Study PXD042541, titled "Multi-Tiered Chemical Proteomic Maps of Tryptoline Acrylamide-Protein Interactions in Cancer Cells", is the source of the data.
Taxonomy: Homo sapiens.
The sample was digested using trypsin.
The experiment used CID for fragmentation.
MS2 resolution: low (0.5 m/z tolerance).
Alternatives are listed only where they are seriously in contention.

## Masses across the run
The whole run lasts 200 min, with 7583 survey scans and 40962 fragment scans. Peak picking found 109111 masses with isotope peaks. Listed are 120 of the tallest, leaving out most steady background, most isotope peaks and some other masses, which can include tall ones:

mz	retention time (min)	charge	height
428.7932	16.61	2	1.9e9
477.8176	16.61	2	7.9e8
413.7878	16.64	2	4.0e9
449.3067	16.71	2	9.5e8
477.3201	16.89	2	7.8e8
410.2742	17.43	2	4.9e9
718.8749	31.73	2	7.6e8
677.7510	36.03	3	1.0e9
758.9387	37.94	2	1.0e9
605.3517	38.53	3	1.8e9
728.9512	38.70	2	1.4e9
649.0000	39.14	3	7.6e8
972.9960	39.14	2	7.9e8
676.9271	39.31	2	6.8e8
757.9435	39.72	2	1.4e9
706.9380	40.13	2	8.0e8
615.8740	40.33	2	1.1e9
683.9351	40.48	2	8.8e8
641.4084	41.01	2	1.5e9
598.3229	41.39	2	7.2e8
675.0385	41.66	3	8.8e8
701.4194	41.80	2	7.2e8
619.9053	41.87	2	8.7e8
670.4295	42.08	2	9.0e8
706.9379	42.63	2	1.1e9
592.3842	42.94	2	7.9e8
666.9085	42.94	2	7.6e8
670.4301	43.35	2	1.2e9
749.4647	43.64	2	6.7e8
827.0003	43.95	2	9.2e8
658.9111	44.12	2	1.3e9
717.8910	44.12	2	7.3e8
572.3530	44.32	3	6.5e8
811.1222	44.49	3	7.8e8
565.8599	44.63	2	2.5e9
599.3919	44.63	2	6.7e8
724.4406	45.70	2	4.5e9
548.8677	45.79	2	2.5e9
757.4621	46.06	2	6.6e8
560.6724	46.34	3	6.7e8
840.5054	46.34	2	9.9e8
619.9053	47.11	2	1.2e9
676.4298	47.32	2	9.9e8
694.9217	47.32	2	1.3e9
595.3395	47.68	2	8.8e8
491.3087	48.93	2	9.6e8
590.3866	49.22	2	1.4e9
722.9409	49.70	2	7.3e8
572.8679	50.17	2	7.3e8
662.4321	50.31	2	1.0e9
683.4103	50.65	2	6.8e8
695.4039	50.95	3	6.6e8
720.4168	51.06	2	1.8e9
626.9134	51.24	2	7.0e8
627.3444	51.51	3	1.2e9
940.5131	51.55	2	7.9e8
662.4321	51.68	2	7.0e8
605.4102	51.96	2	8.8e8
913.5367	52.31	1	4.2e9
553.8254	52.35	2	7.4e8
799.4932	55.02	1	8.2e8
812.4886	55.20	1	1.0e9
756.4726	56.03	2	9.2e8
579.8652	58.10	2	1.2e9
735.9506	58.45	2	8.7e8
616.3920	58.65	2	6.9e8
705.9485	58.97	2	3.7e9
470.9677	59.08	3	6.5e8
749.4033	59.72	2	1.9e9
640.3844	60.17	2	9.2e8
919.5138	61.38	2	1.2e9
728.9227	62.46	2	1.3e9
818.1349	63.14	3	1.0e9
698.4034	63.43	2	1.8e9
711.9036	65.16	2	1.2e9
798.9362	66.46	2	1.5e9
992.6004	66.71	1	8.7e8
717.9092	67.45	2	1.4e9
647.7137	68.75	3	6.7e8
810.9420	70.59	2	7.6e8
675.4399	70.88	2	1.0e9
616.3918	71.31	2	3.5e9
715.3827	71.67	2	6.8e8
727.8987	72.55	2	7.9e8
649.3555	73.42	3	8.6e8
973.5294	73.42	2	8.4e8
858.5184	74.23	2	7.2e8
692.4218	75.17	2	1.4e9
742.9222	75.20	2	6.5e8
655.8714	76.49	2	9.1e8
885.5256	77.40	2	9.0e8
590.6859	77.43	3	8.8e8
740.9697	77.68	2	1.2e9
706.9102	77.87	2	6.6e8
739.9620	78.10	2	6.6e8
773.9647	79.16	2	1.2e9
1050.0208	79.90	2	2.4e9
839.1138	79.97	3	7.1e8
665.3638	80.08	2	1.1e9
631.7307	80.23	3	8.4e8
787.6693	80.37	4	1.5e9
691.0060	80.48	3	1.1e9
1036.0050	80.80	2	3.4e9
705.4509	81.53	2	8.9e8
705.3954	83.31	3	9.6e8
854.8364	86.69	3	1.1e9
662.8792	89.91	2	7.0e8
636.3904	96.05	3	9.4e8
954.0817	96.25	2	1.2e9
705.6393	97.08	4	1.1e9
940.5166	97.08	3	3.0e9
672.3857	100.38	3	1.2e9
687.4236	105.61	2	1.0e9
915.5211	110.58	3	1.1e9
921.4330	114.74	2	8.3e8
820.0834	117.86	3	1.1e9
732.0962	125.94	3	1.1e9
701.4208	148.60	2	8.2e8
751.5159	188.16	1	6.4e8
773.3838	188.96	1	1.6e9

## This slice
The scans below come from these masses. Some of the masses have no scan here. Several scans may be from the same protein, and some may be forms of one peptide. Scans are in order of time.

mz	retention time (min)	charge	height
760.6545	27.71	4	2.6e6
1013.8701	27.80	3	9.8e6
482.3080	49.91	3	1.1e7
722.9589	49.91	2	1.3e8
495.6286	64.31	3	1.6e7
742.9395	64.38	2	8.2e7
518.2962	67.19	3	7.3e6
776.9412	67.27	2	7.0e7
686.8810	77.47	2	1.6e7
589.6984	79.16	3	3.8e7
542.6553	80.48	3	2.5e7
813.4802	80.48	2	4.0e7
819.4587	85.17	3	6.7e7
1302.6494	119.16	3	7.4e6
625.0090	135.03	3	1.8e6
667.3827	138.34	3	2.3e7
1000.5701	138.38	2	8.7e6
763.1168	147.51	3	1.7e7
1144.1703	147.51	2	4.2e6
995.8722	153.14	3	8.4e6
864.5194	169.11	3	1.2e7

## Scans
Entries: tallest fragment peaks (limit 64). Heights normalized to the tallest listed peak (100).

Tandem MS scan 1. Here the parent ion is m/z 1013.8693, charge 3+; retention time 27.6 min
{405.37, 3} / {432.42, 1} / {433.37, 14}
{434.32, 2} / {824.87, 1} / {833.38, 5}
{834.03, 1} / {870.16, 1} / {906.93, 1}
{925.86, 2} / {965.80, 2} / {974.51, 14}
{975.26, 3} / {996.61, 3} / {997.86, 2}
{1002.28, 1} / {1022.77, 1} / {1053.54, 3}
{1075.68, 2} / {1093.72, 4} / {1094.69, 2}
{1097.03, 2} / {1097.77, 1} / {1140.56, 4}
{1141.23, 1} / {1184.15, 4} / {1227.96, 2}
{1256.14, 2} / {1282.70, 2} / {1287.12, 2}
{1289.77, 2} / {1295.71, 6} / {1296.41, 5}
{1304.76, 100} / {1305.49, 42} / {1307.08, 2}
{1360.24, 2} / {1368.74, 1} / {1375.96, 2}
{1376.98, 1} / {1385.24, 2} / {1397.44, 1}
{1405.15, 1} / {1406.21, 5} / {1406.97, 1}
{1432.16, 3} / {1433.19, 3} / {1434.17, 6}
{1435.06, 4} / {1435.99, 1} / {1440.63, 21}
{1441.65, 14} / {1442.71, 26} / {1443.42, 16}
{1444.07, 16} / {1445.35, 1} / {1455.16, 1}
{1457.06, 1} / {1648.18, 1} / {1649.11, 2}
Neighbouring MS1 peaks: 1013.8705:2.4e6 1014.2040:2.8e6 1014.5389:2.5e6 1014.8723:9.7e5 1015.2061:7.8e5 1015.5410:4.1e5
Fragment matches: 996.61 -> y(10), 833.38 -> y(17)++, 974.51 -> y(20)++ +PGQ, 1053.54 -> y(22)++ +SA, 1097.03 -> y(23)++ +S, 1140.56 -> y(24)++ +S, 433.37 -> b(1) +(tmtpro)-Q, 1093.72 -> b(9), 1433.19 -> b(28)++, 405.37 -> a(1), 434.32 -> b(1) M+1, 1094.69 -> b(9) M+1
Assignment: (tmtpro)-QPGSSSSSAPGQPSTGVARPTVSSGPVPR (prob. 90%)
Source protein: Protein SPT2 homolog (SPTY2D1, Q68D10)

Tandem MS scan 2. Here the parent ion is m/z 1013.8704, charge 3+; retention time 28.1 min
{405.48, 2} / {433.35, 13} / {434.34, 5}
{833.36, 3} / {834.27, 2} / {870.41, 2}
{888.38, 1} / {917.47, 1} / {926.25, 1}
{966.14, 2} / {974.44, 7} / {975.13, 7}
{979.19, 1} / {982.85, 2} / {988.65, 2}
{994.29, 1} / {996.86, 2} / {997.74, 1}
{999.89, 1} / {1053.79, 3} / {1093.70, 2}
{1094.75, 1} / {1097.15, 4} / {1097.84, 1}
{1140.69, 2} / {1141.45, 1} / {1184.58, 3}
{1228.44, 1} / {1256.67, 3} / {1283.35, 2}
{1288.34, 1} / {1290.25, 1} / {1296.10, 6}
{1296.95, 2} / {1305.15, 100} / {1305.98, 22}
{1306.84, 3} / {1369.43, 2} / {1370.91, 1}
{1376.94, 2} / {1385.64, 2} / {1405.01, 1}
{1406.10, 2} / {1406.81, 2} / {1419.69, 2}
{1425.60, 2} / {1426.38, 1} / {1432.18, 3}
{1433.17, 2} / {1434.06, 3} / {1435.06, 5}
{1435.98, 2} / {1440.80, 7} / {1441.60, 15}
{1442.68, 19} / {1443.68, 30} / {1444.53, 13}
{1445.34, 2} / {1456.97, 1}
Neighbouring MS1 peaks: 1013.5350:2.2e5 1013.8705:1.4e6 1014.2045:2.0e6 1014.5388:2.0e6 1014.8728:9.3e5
Fragment matches: 433.35 -> b(1) +(tmtpro)-Q, 434.34 -> b(1) M+1
Assignment: (tmtpro)-QPGSSSSSAPGQPSTGVARPTVSSGPVPR (prob. 60%); alternatively (tmtpro)-QYRELM(ox)DRLEQVQLTEELAAQR (prob. 5%); alternatively something unlisted (prob. 35%)
The fragments do not clearly separate these candidates.
Source protein: Protein SPT2 homolog (SPTY2D1, Q68D10), if the peptide is right

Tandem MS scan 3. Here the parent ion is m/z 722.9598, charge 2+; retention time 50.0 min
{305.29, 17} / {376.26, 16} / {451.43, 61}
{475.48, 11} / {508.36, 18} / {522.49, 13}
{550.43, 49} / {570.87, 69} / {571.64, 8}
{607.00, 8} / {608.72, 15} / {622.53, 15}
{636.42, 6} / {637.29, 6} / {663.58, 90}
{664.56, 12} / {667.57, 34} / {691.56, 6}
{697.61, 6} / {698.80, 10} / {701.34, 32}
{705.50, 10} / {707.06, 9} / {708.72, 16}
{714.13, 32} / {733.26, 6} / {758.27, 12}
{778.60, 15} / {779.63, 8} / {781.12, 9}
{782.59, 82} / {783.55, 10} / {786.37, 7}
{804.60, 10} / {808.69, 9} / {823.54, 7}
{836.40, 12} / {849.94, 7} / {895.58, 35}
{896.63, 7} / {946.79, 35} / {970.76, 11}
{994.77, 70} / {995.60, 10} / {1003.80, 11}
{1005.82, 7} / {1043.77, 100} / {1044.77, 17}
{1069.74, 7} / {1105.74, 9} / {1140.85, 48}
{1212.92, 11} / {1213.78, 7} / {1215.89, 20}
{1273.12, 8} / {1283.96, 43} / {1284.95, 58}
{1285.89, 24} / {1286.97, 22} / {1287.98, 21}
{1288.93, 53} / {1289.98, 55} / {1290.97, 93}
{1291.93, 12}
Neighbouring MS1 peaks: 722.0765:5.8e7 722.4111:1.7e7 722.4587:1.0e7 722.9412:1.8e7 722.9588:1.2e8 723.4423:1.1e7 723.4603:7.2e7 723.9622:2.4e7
Fragment matches: 451.43 -> y(1) +K(tmtpro), 550.43 -> y(2) +V, 663.58 -> y(3) +I, 778.60 -> y(4) +D, 946.79 -> y(6) +PA, 1043.77 -> y(7) +P, 522.49 -> y(7)++, 667.57 -> b(4), 782.59 -> b(5) +D, 895.58 -> b(6) +I, 994.77 -> b(7) +V, 714.13 -> parent-H2O++, 664.56 -> y(3) M+1, 779.63 -> y(4) M+1, 783.55 -> b(5) M+1, 896.63 -> b(6) M+1, 995.60 -> b(7) M+1, 1044.77 -> y(7) M+1
Assignment: (tmtpro)-PPPADIVK(tmtpro) (prob. 99%)
Source protein: Engulfment and cell motility protein 1 (ELMO1, Q92556)

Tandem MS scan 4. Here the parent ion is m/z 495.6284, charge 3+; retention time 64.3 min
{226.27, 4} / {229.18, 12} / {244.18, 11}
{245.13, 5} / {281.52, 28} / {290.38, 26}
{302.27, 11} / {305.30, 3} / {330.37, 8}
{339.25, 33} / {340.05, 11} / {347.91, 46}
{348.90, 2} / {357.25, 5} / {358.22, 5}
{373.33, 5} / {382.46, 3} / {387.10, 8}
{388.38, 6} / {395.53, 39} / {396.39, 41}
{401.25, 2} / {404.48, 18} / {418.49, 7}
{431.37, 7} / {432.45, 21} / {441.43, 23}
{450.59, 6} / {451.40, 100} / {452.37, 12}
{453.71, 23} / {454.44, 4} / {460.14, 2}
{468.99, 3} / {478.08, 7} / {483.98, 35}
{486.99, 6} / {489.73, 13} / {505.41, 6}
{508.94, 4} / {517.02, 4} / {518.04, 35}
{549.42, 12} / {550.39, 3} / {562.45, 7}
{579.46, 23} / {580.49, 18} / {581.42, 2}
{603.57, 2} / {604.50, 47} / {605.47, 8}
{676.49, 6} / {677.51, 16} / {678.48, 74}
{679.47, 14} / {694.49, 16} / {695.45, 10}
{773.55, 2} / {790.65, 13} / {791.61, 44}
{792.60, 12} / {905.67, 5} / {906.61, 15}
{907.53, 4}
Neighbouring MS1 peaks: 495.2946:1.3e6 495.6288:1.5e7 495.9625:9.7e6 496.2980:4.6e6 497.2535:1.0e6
Fragment matches: 451.40 -> y(1) +K(tmtpro), 226.27 -> y(1)++, 579.46 -> y(2) +Q, 290.38 -> y(2)++, 694.49 -> y(3) +D, 347.91 -> y(3)++, 404.48 -> y(4)++ +I, 468.99 -> y(5)++ +E, 418.49 -> b(1) +(tmtpro)-L, 549.42 -> b(2) +M, 678.48 -> b(3) +E, 791.61 -> b(4) +I, 396.39 -> b(4)++, 906.61 -> b(5) +D, 453.71 -> b(5)++, 518.04 -> b(6)++ +Q, 562.45 -> y(2)-NH3, 676.49 -> y(3)-H2O, 677.51 -> y(3)-NH3, 773.55 -> b(4)-H2O, 489.73 -> parent-H2O+++, 452.37 -> y(1) M+1, 550.39 -> b(2) M+1, 679.47 -> b(3) M+1, 792.60 -> b(4) M+1, 907.53 -> b(5) M+1
Assignment: (tmtpro)-LMEIDQK(tmtpro) (prob. 98%)
Source protein: Engulfment and cell motility protein 1 (ELMO1, Q92556)

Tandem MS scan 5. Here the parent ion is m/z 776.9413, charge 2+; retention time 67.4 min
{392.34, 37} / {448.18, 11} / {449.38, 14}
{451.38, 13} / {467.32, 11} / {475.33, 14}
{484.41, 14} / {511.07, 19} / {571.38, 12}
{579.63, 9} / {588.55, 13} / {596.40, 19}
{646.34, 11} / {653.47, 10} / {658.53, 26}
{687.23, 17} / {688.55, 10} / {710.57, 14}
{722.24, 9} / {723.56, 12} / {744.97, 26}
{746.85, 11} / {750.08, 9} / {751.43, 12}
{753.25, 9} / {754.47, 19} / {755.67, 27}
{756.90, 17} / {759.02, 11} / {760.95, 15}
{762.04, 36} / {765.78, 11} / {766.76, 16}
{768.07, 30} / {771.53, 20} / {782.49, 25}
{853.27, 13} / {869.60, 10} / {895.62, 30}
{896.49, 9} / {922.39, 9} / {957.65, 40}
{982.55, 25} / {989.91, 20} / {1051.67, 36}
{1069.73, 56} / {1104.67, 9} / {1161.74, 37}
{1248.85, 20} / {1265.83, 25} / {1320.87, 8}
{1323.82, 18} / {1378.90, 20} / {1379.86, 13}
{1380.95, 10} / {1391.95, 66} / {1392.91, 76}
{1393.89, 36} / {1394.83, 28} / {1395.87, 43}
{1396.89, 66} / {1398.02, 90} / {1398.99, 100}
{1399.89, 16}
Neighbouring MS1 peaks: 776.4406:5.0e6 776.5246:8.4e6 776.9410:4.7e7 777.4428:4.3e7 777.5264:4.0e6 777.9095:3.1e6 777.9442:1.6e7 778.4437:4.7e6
Fragment matches: 484.41 -> y(4), 571.38 -> y(5) +S, 658.53 -> y(6) +S, 771.53 -> y(7) +I, 957.65 -> y(9) +GE, 1104.67 -> y(10) +F, 1161.74 -> y(11) +G, 392.34 -> b(1) +(tmtpro)-S, 449.38 -> b(2) +G, 596.40 -> b(3) +F, 653.47 -> b(4) +G, 782.49 -> b(5) +E, 895.62 -> b(6) +I, 982.55 -> b(7) +S, 1069.73 -> b(8) +S, 1265.83 -> b(10) +PV, 1378.90 -> b(11) +I, 1051.67 -> b(8)-H2O, 754.47 -> a(5), 768.07 -> parent-H2O++, 896.49 -> b(6) M+1, 1379.86 -> b(11) M+1
Assignment: (tmtpro)-SGFGEISSPVIR (prob. 99%)
Source protein: Nuclear pore complex protein Nup107 (NUP107, P57740)

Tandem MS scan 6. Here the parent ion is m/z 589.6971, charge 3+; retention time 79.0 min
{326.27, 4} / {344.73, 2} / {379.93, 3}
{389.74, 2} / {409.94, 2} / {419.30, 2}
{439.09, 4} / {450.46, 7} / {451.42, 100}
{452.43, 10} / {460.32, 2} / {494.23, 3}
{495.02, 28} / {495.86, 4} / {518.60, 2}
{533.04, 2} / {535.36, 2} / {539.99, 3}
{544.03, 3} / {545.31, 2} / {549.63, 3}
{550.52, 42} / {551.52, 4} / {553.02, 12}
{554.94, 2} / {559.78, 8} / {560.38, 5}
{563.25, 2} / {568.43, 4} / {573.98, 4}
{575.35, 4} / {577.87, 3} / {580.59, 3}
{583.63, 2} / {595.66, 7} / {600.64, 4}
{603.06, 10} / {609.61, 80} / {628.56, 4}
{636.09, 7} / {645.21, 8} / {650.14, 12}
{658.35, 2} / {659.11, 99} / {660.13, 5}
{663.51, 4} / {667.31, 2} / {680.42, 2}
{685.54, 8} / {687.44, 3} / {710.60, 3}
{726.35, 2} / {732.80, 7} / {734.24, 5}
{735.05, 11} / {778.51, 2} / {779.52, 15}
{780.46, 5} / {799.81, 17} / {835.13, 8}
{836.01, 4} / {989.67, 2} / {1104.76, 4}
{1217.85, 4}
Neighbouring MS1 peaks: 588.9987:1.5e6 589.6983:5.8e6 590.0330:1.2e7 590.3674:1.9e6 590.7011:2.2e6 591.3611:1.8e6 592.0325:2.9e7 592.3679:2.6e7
Fragment matches: 451.42 -> y(1) +K(tmtpro), 778.51 -> y(5), 1104.76 -> y(8) +NVL, 553.02 -> y(8)++, 1217.85 -> y(9) +L, 609.61 -> y(9)++, 550.52 -> b(3) +(tmtpro)-ASS, 663.51 -> b(4) +L, 989.67 -> b(7) +NVL, 659.11 -> b(11)++, 650.14 -> b(11)-H2O++, 452.43 -> y(1) M+1, 551.52 -> b(3) M+1
Assignment: (tmtpro)-ASSLNVLNVGGK(tmtpro) (prob. 55%); alternatively something unlisted (prob. 45%)
Source protein: Isoform J of Kinesin light chain 1 (KLC1, Q07866-4) (or a close relative), if the peptide is right

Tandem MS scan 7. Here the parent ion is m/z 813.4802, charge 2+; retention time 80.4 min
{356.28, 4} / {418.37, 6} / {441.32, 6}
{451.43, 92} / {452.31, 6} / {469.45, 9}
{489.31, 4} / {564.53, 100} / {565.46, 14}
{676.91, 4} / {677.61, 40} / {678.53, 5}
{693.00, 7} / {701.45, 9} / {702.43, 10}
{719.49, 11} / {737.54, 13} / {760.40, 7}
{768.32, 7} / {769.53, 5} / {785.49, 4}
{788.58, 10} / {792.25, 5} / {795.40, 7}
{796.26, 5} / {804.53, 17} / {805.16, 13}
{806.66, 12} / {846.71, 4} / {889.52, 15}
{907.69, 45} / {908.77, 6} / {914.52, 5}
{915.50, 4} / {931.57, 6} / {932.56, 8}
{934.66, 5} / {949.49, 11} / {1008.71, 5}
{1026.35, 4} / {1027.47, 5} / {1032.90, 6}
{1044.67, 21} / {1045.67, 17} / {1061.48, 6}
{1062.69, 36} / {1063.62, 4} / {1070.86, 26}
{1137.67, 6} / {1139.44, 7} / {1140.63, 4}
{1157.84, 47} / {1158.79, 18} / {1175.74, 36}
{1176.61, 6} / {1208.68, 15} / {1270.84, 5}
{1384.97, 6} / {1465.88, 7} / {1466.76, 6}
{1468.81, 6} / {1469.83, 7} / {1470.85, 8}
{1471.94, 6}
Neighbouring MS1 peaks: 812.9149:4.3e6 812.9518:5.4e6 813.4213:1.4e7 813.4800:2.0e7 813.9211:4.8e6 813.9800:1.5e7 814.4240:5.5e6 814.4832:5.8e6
Fragment matches: 451.43 -> y(1) +K(tmtpro), 564.53 -> y(2) +L, 677.61 -> y(3) +I, 806.66 -> y(4) +E, 907.69 -> y(5) +T, 1070.86 -> y(6) +Y, 1157.84 -> y(7) +S, 1270.84 -> y(8) +L, 1384.97 -> y(9) +N, 693.00 -> y(9)++, 356.28 -> b(3) +LQN, 469.45 -> b(4) +L, 719.49 -> b(6) +SY, 949.49 -> b(8) +TE, 1062.69 -> b(9) +I, 1175.74 -> b(10) +L, 788.58 -> y(4)-H2O, 701.45 -> b(6)-H2O, 702.43 -> b(6)-NH3, 931.57 -> b(8)-H2O, 932.56 -> b(8)-NH3, 1044.67 -> b(9)-H2O, 441.32 -> a(4), 804.53 -> parent-H2O++, 565.46 -> y(2) M+1, 678.53 -> y(3) M+1, 908.77 -> y(5) M+1, 1063.62 -> b(9) M+1, 1158.79 -> y(7) M+1, 1176.61 -> b(10) M+1
Assignment: LQNLSYTEILK(tmtpro) (prob. 99%)
Source protein: Engulfment and cell motility protein 1 (ELMO1, Q92556)

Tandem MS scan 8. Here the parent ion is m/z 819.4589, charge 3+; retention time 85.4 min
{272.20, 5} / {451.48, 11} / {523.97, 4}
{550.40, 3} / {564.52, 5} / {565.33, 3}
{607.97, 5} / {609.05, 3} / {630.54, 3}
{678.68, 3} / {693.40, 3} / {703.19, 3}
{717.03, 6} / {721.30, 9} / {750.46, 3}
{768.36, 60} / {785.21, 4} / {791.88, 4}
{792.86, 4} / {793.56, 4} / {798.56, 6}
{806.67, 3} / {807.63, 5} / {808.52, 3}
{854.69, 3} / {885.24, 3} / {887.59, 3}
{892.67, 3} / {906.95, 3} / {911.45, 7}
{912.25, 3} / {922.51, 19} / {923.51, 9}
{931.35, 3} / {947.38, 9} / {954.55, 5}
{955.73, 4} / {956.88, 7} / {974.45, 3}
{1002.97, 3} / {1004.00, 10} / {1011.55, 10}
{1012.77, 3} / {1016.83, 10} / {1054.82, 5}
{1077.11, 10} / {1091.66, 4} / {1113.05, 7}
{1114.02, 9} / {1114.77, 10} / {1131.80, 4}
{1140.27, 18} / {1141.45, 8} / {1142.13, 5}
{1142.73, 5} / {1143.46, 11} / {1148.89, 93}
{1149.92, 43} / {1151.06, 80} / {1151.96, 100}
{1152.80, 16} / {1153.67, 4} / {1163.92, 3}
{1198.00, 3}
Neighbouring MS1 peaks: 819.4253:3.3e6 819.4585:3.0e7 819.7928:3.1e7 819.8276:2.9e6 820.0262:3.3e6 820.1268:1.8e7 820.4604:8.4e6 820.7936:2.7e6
Fragment matches: 451.48 -> y(1) +K(tmtpro), 564.52 -> y(2) +L, 806.67 -> y(4) +LE, 1016.83 -> y(6) +PI, 768.36 -> y(10)++, 1011.55 -> y(14)++, 550.40 -> b(2) +(tmtpro)-MN, 807.63 -> b(4) +QE, 922.51 -> b(5) +D, 721.30 -> b(9)++, 947.38 -> b(13)++, 1004.00 -> b(14)++ +L, 808.52 -> b(4) M+1, 923.51 -> b(5) M+1
Assignment: (tmtpro)-MNQEDFQSRPILELK(tmtpro) (prob. 99%)
Source protein: Engulfment and cell motility protein 1 (ELMO1, Q92556)

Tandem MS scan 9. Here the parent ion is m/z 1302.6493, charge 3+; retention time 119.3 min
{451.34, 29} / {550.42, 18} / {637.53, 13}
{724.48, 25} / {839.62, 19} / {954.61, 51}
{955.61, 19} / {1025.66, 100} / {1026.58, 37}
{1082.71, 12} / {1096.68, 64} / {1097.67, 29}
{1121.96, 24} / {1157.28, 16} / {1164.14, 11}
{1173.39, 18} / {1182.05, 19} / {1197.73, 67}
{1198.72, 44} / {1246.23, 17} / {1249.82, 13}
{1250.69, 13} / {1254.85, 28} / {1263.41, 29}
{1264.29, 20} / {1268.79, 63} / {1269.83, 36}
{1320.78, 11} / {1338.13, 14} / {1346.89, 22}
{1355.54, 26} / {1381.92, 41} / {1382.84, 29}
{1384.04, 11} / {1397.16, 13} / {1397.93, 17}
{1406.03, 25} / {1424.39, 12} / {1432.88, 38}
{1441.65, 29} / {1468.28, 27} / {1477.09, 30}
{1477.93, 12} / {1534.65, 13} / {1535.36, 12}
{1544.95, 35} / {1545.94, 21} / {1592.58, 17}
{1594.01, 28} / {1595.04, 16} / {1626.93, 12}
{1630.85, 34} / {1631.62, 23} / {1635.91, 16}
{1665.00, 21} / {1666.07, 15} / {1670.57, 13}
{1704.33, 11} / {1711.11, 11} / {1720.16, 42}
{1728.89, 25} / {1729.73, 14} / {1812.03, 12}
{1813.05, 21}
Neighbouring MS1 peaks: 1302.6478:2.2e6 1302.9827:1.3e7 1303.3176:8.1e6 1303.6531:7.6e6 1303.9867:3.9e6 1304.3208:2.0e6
Fragment matches: 451.34 -> y(1) +K(tmtpro), 550.42 -> y(2) +V, 637.53 -> y(3) +S, 724.48 -> y(4) +S, 839.62 -> y(5) +D, 954.61 -> y(6) +D, 1025.66 -> y(7) +A, 1096.68 -> y(8) +A, 1197.73 -> y(9) +T, 1268.79 -> y(10) +A, 1381.92 -> y(11) +L, 1544.95 -> y(12) +Y, 1121.96 -> y(18)++, 1157.28 -> y(19)++ +A, 1704.33 -> y(30)++, 1082.71 -> b(11), 1594.01 -> b(16), 1665.00 -> b(17) +A, 1812.03 -> b(18) +F, 1182.05 -> b(23)++, 1263.41 -> b(24)++ +Y, 1406.03 -> b(27)++ +LAT, 1477.09 -> b(29)++ +AA, 1534.65 -> b(30)++ +D, 1250.69 -> y(10)-H2O, 1355.54 -> b(26)++ or y(23)-H2O++, 1441.65 -> y(25)++ or b(28)++, 955.61 -> y(6) M+1, 1026.58 -> y(7) M+1, 1097.67 -> y(8) M+1, 1198.72 -> y(9) M+1, 1269.83 -> y(10) M+1, 1382.84 -> y(11) M+1, 1545.94 -> y(12) M+1, 1595.04 -> b(16) M+1, 1666.07 -> b(17) M+1
Assignment: TNVANFPGHSGPITSIAFSENGYYLATAADDSSVK(tmtpro) (prob. 99%)
Source protein: Pre-mRNA-processing factor 19 (PRPF19, Q9UMS4)

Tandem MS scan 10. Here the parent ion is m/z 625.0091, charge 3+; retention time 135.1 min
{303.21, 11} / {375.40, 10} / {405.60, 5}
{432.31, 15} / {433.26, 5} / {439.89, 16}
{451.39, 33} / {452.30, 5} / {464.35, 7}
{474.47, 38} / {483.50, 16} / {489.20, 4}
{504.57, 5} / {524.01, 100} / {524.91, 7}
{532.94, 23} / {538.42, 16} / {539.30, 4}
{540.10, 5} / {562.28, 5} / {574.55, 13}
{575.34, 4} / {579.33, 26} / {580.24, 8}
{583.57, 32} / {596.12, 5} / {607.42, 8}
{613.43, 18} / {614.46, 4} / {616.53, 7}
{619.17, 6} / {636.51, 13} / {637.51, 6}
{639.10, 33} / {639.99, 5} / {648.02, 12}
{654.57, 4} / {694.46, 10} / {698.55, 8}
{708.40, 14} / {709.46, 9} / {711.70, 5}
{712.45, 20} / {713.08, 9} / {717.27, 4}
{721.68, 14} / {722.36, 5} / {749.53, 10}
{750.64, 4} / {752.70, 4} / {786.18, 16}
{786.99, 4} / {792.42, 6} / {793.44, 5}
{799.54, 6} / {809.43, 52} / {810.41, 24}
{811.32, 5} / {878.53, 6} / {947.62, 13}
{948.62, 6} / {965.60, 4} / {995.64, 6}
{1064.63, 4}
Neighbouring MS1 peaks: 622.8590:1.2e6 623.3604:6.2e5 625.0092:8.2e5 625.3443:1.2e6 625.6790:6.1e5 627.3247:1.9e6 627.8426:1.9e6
Fragment matches: 303.21 -> y(2) +QR, 432.31 -> y(3) +E, 579.33 -> y(4) +F, 708.40 -> y(5) +E, 809.43 -> y(6) +T, 995.64 -> y(8) +SV, 636.51 -> b(3) +(tmtpro)-ALF, 375.40 -> b(4)++ +L, 878.53 -> b(5) +E, 439.89 -> b(5)++, 965.60 -> b(6) +S, 483.50 -> b(6)++, 1064.63 -> b(7) +V, 532.94 -> b(7)++, 583.57 -> b(8)++ +T, 648.02 -> b(9)++ +E, 721.68 -> b(10)++ +F, 786.18 -> b(11)++ +E, 562.28 -> y(4)-NH3, 792.42 -> y(6)-NH3, 947.62 -> b(6)-H2O, 474.47 -> b(6)-H2O++, 524.01 -> b(7)-H2O++, 574.55 -> b(8)-H2O++, 639.10 -> b(9)-H2O++, 712.45 -> b(10)-H2O++, 749.53 -> b(4) or y(12)++, 433.26 -> y(3) M+1, 580.24 -> y(4) M+1, 637.51 -> b(3) M+1, 810.41 -> y(6) M+1, 948.62 -> b(6)-H2O M+1
Assignment: (tmtpro)-ALFLESVTEFEQR (prob. 99%)
Source protein: Nuclear pore complex protein Nup107 (NUP107, P57740)

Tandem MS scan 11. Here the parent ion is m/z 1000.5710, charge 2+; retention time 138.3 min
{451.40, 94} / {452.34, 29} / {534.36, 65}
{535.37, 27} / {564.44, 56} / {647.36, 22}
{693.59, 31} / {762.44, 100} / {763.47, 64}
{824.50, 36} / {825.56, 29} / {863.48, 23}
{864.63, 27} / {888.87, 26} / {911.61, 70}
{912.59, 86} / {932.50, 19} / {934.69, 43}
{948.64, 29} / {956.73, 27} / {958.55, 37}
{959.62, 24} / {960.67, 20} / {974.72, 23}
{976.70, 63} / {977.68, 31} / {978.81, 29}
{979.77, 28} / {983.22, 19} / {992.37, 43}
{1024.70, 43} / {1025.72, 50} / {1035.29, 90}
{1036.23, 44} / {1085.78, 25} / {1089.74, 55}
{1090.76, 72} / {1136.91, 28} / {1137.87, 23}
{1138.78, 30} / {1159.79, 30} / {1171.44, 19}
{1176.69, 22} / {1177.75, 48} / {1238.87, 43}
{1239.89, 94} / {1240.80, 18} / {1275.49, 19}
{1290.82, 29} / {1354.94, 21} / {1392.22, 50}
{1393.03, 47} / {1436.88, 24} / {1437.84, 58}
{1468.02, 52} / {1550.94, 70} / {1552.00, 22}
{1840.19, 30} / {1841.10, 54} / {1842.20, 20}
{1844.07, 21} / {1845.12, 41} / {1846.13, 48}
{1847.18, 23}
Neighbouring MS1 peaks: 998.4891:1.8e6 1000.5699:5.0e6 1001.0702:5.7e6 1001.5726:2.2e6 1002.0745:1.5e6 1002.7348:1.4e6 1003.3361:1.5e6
Fragment matches: 451.40 -> y(1) +K(tmtpro), 564.44 -> y(2) +I, 693.59 -> y(3) +E, 824.50 -> y(4) +M, 911.61 -> y(5) +S, 1024.70 -> y(6) +L, 1238.87 -> y(8) +TL, 534.36 -> b(2) +(tmtpro)-ND, 647.36 -> b(3) +L, 762.44 -> b(4) +D, 863.48 -> b(5) +T, 976.70 -> b(6) +L, 1089.74 -> b(7) +L, 1176.69 -> b(8) +S, 1436.88 -> b(10) +ME, 1159.79 -> b(8)-NH3, 1290.82 -> b(9)-NH3, 948.64 -> a(6), 452.34 -> y(1) M+1, 535.37 -> b(2) M+1, 763.47 -> b(4) M+1, 977.68 -> b(6) M+1
Assignment: (tmtpro)-NDLDTLLSMEIK(tmtpro) (prob. 99%)
Source protein: Engulfment and cell motility protein 1 (ELMO1, Q92556)

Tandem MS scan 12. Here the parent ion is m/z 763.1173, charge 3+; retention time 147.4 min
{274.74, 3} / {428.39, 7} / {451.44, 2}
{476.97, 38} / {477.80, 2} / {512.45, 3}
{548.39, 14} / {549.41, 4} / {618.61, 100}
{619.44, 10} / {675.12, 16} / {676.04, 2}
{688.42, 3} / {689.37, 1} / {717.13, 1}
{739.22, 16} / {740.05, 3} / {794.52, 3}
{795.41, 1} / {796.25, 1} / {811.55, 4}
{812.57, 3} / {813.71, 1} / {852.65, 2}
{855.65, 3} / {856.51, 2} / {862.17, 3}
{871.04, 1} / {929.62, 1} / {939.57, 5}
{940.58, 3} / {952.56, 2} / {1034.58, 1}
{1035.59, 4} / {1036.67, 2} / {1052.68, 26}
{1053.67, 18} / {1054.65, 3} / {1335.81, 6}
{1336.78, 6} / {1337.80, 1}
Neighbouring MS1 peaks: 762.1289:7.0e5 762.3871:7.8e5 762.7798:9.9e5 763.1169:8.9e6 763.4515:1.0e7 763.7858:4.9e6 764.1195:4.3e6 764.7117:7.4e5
Fragment matches: 451.44 -> y(1) +K(tmtpro), 548.39 -> y(2) +P, 274.74 -> y(2)++, 855.65 -> y(5) +PPI, 428.39 -> y(5)++, 476.97 -> y(6)++ +P, 512.45 -> y(7)++ +A, 618.61 -> y(9)++ +PD, 675.12 -> y(10)++ +I, 739.22 -> y(11)++ +Q, 852.65 -> y(13)++ +NI, 811.55 -> b(7), 939.57 -> b(8) +Q, 1052.68 -> b(9) +I, 1335.81 -> b(12) +PDA, 794.52 -> b(7)-NH3, 1035.59 -> b(9)-NH3, 549.41 -> y(2) M+1, 795.41 -> b(7)-NH3 M+1, 812.57 -> b(7) M+1, 856.51 -> y(5) M+1, 940.58 -> b(8) M+1, 1036.67 -> b(9)-NH3 M+1, 1053.67 -> b(9) M+1, 1336.78 -> b(12) M+1
Assignment: LLDLENIQIPDAPPPIPK(tmtpro) (prob. 99%)
Source protein: Engulfment and cell motility protein 1 (ELMO1, Q92556)

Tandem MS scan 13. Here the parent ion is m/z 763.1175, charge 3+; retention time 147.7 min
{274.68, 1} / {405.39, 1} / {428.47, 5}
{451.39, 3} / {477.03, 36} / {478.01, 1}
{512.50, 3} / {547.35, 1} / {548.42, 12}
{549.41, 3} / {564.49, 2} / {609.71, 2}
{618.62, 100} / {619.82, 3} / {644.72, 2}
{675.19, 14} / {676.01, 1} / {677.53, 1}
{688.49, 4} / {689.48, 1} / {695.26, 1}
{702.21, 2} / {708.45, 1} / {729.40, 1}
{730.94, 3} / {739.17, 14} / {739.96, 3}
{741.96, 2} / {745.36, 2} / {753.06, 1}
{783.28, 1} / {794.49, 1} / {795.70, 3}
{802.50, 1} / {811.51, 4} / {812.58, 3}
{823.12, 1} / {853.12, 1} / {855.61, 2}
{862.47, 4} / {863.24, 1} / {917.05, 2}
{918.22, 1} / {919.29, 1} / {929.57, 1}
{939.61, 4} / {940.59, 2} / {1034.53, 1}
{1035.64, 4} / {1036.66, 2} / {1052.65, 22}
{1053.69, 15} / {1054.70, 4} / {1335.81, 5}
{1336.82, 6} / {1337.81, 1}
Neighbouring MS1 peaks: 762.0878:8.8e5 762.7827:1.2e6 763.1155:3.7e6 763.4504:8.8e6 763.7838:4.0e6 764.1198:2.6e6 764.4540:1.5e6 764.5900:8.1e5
Same precursor as scan 12 and at about the same time. Recurring here: scan 12's y(2), y(5), y(5)++, y(6)++, y(7)++, y(9)++, y(10)++ and y(11)++.
Fragment matches: 451.39 -> y(1) +K(tmtpro), 548.42 -> y(2) +P, 855.61 -> y(5) +PPI, 428.47 -> y(5)++, 477.03 -> y(6)++ +P, 512.50 -> y(7)++ +A, 618.62 -> y(9)++ +PD, 675.19 -> y(10)++ +I, 739.17 -> y(11)++ +Q, 795.70 -> y(12)++ +I, 811.51 -> b(7), 939.61 -> b(8) +Q, 1052.65 -> b(9) +I, 1335.81 -> b(12) +PDA, 1035.64 -> b(9)-NH3, 549.41 -> y(2) M+1, 940.59 -> b(8) M+1, 1036.66 -> b(9)-NH3 M+1, 1053.69 -> b(9) M+1
Assignment: LLDLENIQIPDAPPPIPK(tmtpro) (prob. 99%)
Source protein: Engulfment and cell motility protein 1 (ELMO1, Q92556)

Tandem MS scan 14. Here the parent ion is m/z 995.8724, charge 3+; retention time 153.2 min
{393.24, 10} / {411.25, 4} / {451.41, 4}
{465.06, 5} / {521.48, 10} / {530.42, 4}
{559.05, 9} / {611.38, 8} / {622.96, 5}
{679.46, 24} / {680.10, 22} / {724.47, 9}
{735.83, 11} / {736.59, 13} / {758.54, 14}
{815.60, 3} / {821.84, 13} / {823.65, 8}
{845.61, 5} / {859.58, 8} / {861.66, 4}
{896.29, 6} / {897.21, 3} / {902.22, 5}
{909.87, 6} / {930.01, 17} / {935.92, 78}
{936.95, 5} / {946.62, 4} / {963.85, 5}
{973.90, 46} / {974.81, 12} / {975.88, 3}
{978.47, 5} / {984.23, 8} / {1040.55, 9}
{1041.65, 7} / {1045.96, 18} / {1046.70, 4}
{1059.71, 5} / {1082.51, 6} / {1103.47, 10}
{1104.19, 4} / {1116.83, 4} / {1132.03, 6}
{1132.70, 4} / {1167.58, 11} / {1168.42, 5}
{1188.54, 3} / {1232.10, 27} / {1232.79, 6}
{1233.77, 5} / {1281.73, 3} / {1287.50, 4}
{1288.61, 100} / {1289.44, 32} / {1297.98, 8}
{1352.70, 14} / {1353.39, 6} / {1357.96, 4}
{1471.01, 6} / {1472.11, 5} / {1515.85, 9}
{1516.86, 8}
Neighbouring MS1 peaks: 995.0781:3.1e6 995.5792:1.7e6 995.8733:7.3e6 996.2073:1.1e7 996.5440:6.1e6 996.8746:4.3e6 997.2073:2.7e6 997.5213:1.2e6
Fragment matches: 411.25 -> y(3) +QTY, 896.29 -> y(7), 1040.55 -> y(9) +GS, 1281.73 -> y(11) +LQ, 1515.85 -> y(13) +PH, 758.54 -> y(13)++, 935.92 -> y(16)++ +QLI, 845.61 -> b(5), 946.62 -> b(6) +T, 1059.71 -> b(7) +I, 1116.83 -> b(8) +G, 559.05 -> b(8)++, 1357.96 -> b(10) +QL, 679.46 -> b(10)++, 1471.01 -> b(11) +I, 973.90 -> b(15)++, 1045.96 -> b(17)++ +GS, 1103.47 -> b(18)++ +D, 1167.58 -> b(19)++ +Q, 1232.10 -> b(20)++ +E, 1288.61 -> b(21)++ +I, 1352.70 -> b(22)++ +Q, 393.24 -> y(3)-H2O, 897.21 -> y(7) M+1, 1472.11 -> b(11) M+1, 1516.86 -> y(13) M+1
Assignment: (tmtpro)-VAQEITIGQLIPHLQGSDQEIQTY (prob. 99%)
Source protein: Engulfment and cell motility protein 1 (ELMO1, Q92556)

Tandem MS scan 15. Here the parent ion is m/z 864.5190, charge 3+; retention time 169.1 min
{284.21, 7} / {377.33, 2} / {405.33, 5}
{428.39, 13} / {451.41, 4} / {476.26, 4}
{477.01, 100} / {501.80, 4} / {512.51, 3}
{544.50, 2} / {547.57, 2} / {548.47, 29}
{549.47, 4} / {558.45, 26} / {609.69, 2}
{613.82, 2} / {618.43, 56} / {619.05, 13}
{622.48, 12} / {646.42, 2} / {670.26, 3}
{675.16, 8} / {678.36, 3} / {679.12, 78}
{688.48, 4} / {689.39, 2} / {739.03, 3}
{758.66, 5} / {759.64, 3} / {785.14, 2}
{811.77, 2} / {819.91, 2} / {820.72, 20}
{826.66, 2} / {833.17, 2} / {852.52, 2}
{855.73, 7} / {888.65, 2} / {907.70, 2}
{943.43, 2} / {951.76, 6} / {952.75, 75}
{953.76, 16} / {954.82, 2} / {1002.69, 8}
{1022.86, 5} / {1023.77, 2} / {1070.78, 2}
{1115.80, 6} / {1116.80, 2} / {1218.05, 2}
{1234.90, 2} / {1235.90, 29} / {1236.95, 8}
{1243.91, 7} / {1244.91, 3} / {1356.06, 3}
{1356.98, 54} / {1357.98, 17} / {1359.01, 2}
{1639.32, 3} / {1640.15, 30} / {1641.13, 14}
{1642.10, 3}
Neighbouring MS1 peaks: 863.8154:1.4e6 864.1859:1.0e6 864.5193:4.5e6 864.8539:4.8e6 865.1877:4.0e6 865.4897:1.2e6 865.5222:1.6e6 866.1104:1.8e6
Relative to scan 13, this peptide measures about 304.20 Da heavier. The peaks in common include that scan's y(2), y(5), y(5)++, y(6)++, y(7)++, y(9)++, y(10)++ and y(11)++. Shifted by that mass: that scan's b(7) to 1115.80, b(8) to 1243.91, b(9) to 1356.98, b(12) to 1640.15.
Fragment matches: 451.41 -> y(1) +K(tmtpro), 548.47 -> y(2) +P, 758.66 -> y(4) +PI, 855.73 -> y(5) +P, 428.39 -> y(5)++, 952.75 -> y(6) +P, 477.01 -> y(6)++, 512.51 -> y(7)++ +A, 1235.90 -> y(9) +PD, 618.43 -> y(9)++, 675.16 -> y(10)++ +I, 739.03 -> y(11)++ +Q, 888.65 -> b(5), 1002.69 -> b(6) +N, 1115.80 -> b(7) +I, 558.45 -> b(7)++, 1243.91 -> b(8) +Q, 622.48 -> b(8)++, 1356.98 -> b(9) +I, 679.12 -> b(9)++, 785.14 -> b(11)++ +PD, 1640.15 -> b(12) +A, 820.72 -> b(12)++, 670.26 -> b(9)-H2O++, 549.47 -> y(2) M+1, 953.76 -> y(6) M+1, 1116.80 -> b(7) M+1, 1236.95 -> y(9) M+1, 1244.91 -> b(8) M+1, 1357.98 -> b(9) M+1, 1641.13 -> b(12) M+1
Assignment: (tmtpro)-LLDLENIQIPDAPPPIPK(tmtpro) (prob. 99%)
Source protein: Engulfment and cell motility protein 1 (ELMO1, Q92556)

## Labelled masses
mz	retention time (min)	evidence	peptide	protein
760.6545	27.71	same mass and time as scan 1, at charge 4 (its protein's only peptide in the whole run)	(tmtpro)-QPGSSSSSAPGQPSTGVARPTVSSGPVPR	SPTY2D1 (rests on one peptide)
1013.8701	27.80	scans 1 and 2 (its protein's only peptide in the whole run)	(tmtpro)-QPGSSSSSAPGQPSTGVARPTVSSGPVPR	SPTY2D1 (rests on one peptide)
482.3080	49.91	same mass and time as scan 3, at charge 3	(tmtpro)-PPPADIVK(tmtpro)	ELMO1
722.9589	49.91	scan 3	(tmtpro)-PPPADIVK(tmtpro)	ELMO1
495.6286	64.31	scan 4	(tmtpro)-LMEIDQK(tmtpro)	ELMO1
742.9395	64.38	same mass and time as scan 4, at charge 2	(tmtpro)-LMEIDQK(tmtpro)	ELMO1
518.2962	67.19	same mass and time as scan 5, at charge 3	(tmtpro)-SGFGEISSPVIR	NUP107
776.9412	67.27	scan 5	(tmtpro)-SGFGEISSPVIR	NUP107
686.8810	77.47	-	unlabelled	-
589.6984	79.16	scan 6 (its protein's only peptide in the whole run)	(tmtpro)-ASSLNVLNVGGK(tmtpro) (uncertain)	KLC1 (or a close relative), if the peptide is right (rests on one peptide)
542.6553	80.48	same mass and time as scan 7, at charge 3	LQNLSYTEILK(tmtpro)	ELMO1
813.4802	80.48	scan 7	LQNLSYTEILK(tmtpro)	ELMO1
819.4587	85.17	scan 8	(tmtpro)-MNQEDFQSRPILELK(tmtpro)	ELMO1
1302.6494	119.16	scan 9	TNVANFPGHSGPITSIAFSENGYYLATAADDSSVK(tmtpro)	PRPF19
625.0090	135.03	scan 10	(tmtpro)-ALFLESVTEFEQR	NUP107
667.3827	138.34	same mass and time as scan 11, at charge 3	(tmtpro)-NDLDTLLSMEIK(tmtpro)	ELMO1
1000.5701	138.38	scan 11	(tmtpro)-NDLDTLLSMEIK(tmtpro)	ELMO1
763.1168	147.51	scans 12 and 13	LLDLENIQIPDAPPPIPK(tmtpro)	ELMO1
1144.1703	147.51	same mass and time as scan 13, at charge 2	LLDLENIQIPDAPPPIPK(tmtpro)	ELMO1
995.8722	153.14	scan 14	(tmtpro)-VAQEITIGQLIPHLQGSDQEIQTY	ELMO1
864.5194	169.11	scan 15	(tmtpro)-LLDLENIQIPDAPPPIPK(tmtpro)	ELMO1

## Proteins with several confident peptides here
- Scans 3, 4, 7, 8, 11, 12, 13, 14 and 15: 7 peptides of Engulfment and cell motility protein 1 (ELMO1, Q92556). These scans cover residues 2-9, 21-27, 219-242, 506-516, 523-537, 684-695 and 698-715 of its 727 residues.
- Scans 5 and 10: 2 peptides of Nuclear pore complex protein Nup107 (NUP107, P57740). These scans cover residues 4-15 and 606-618 of its 925 residues.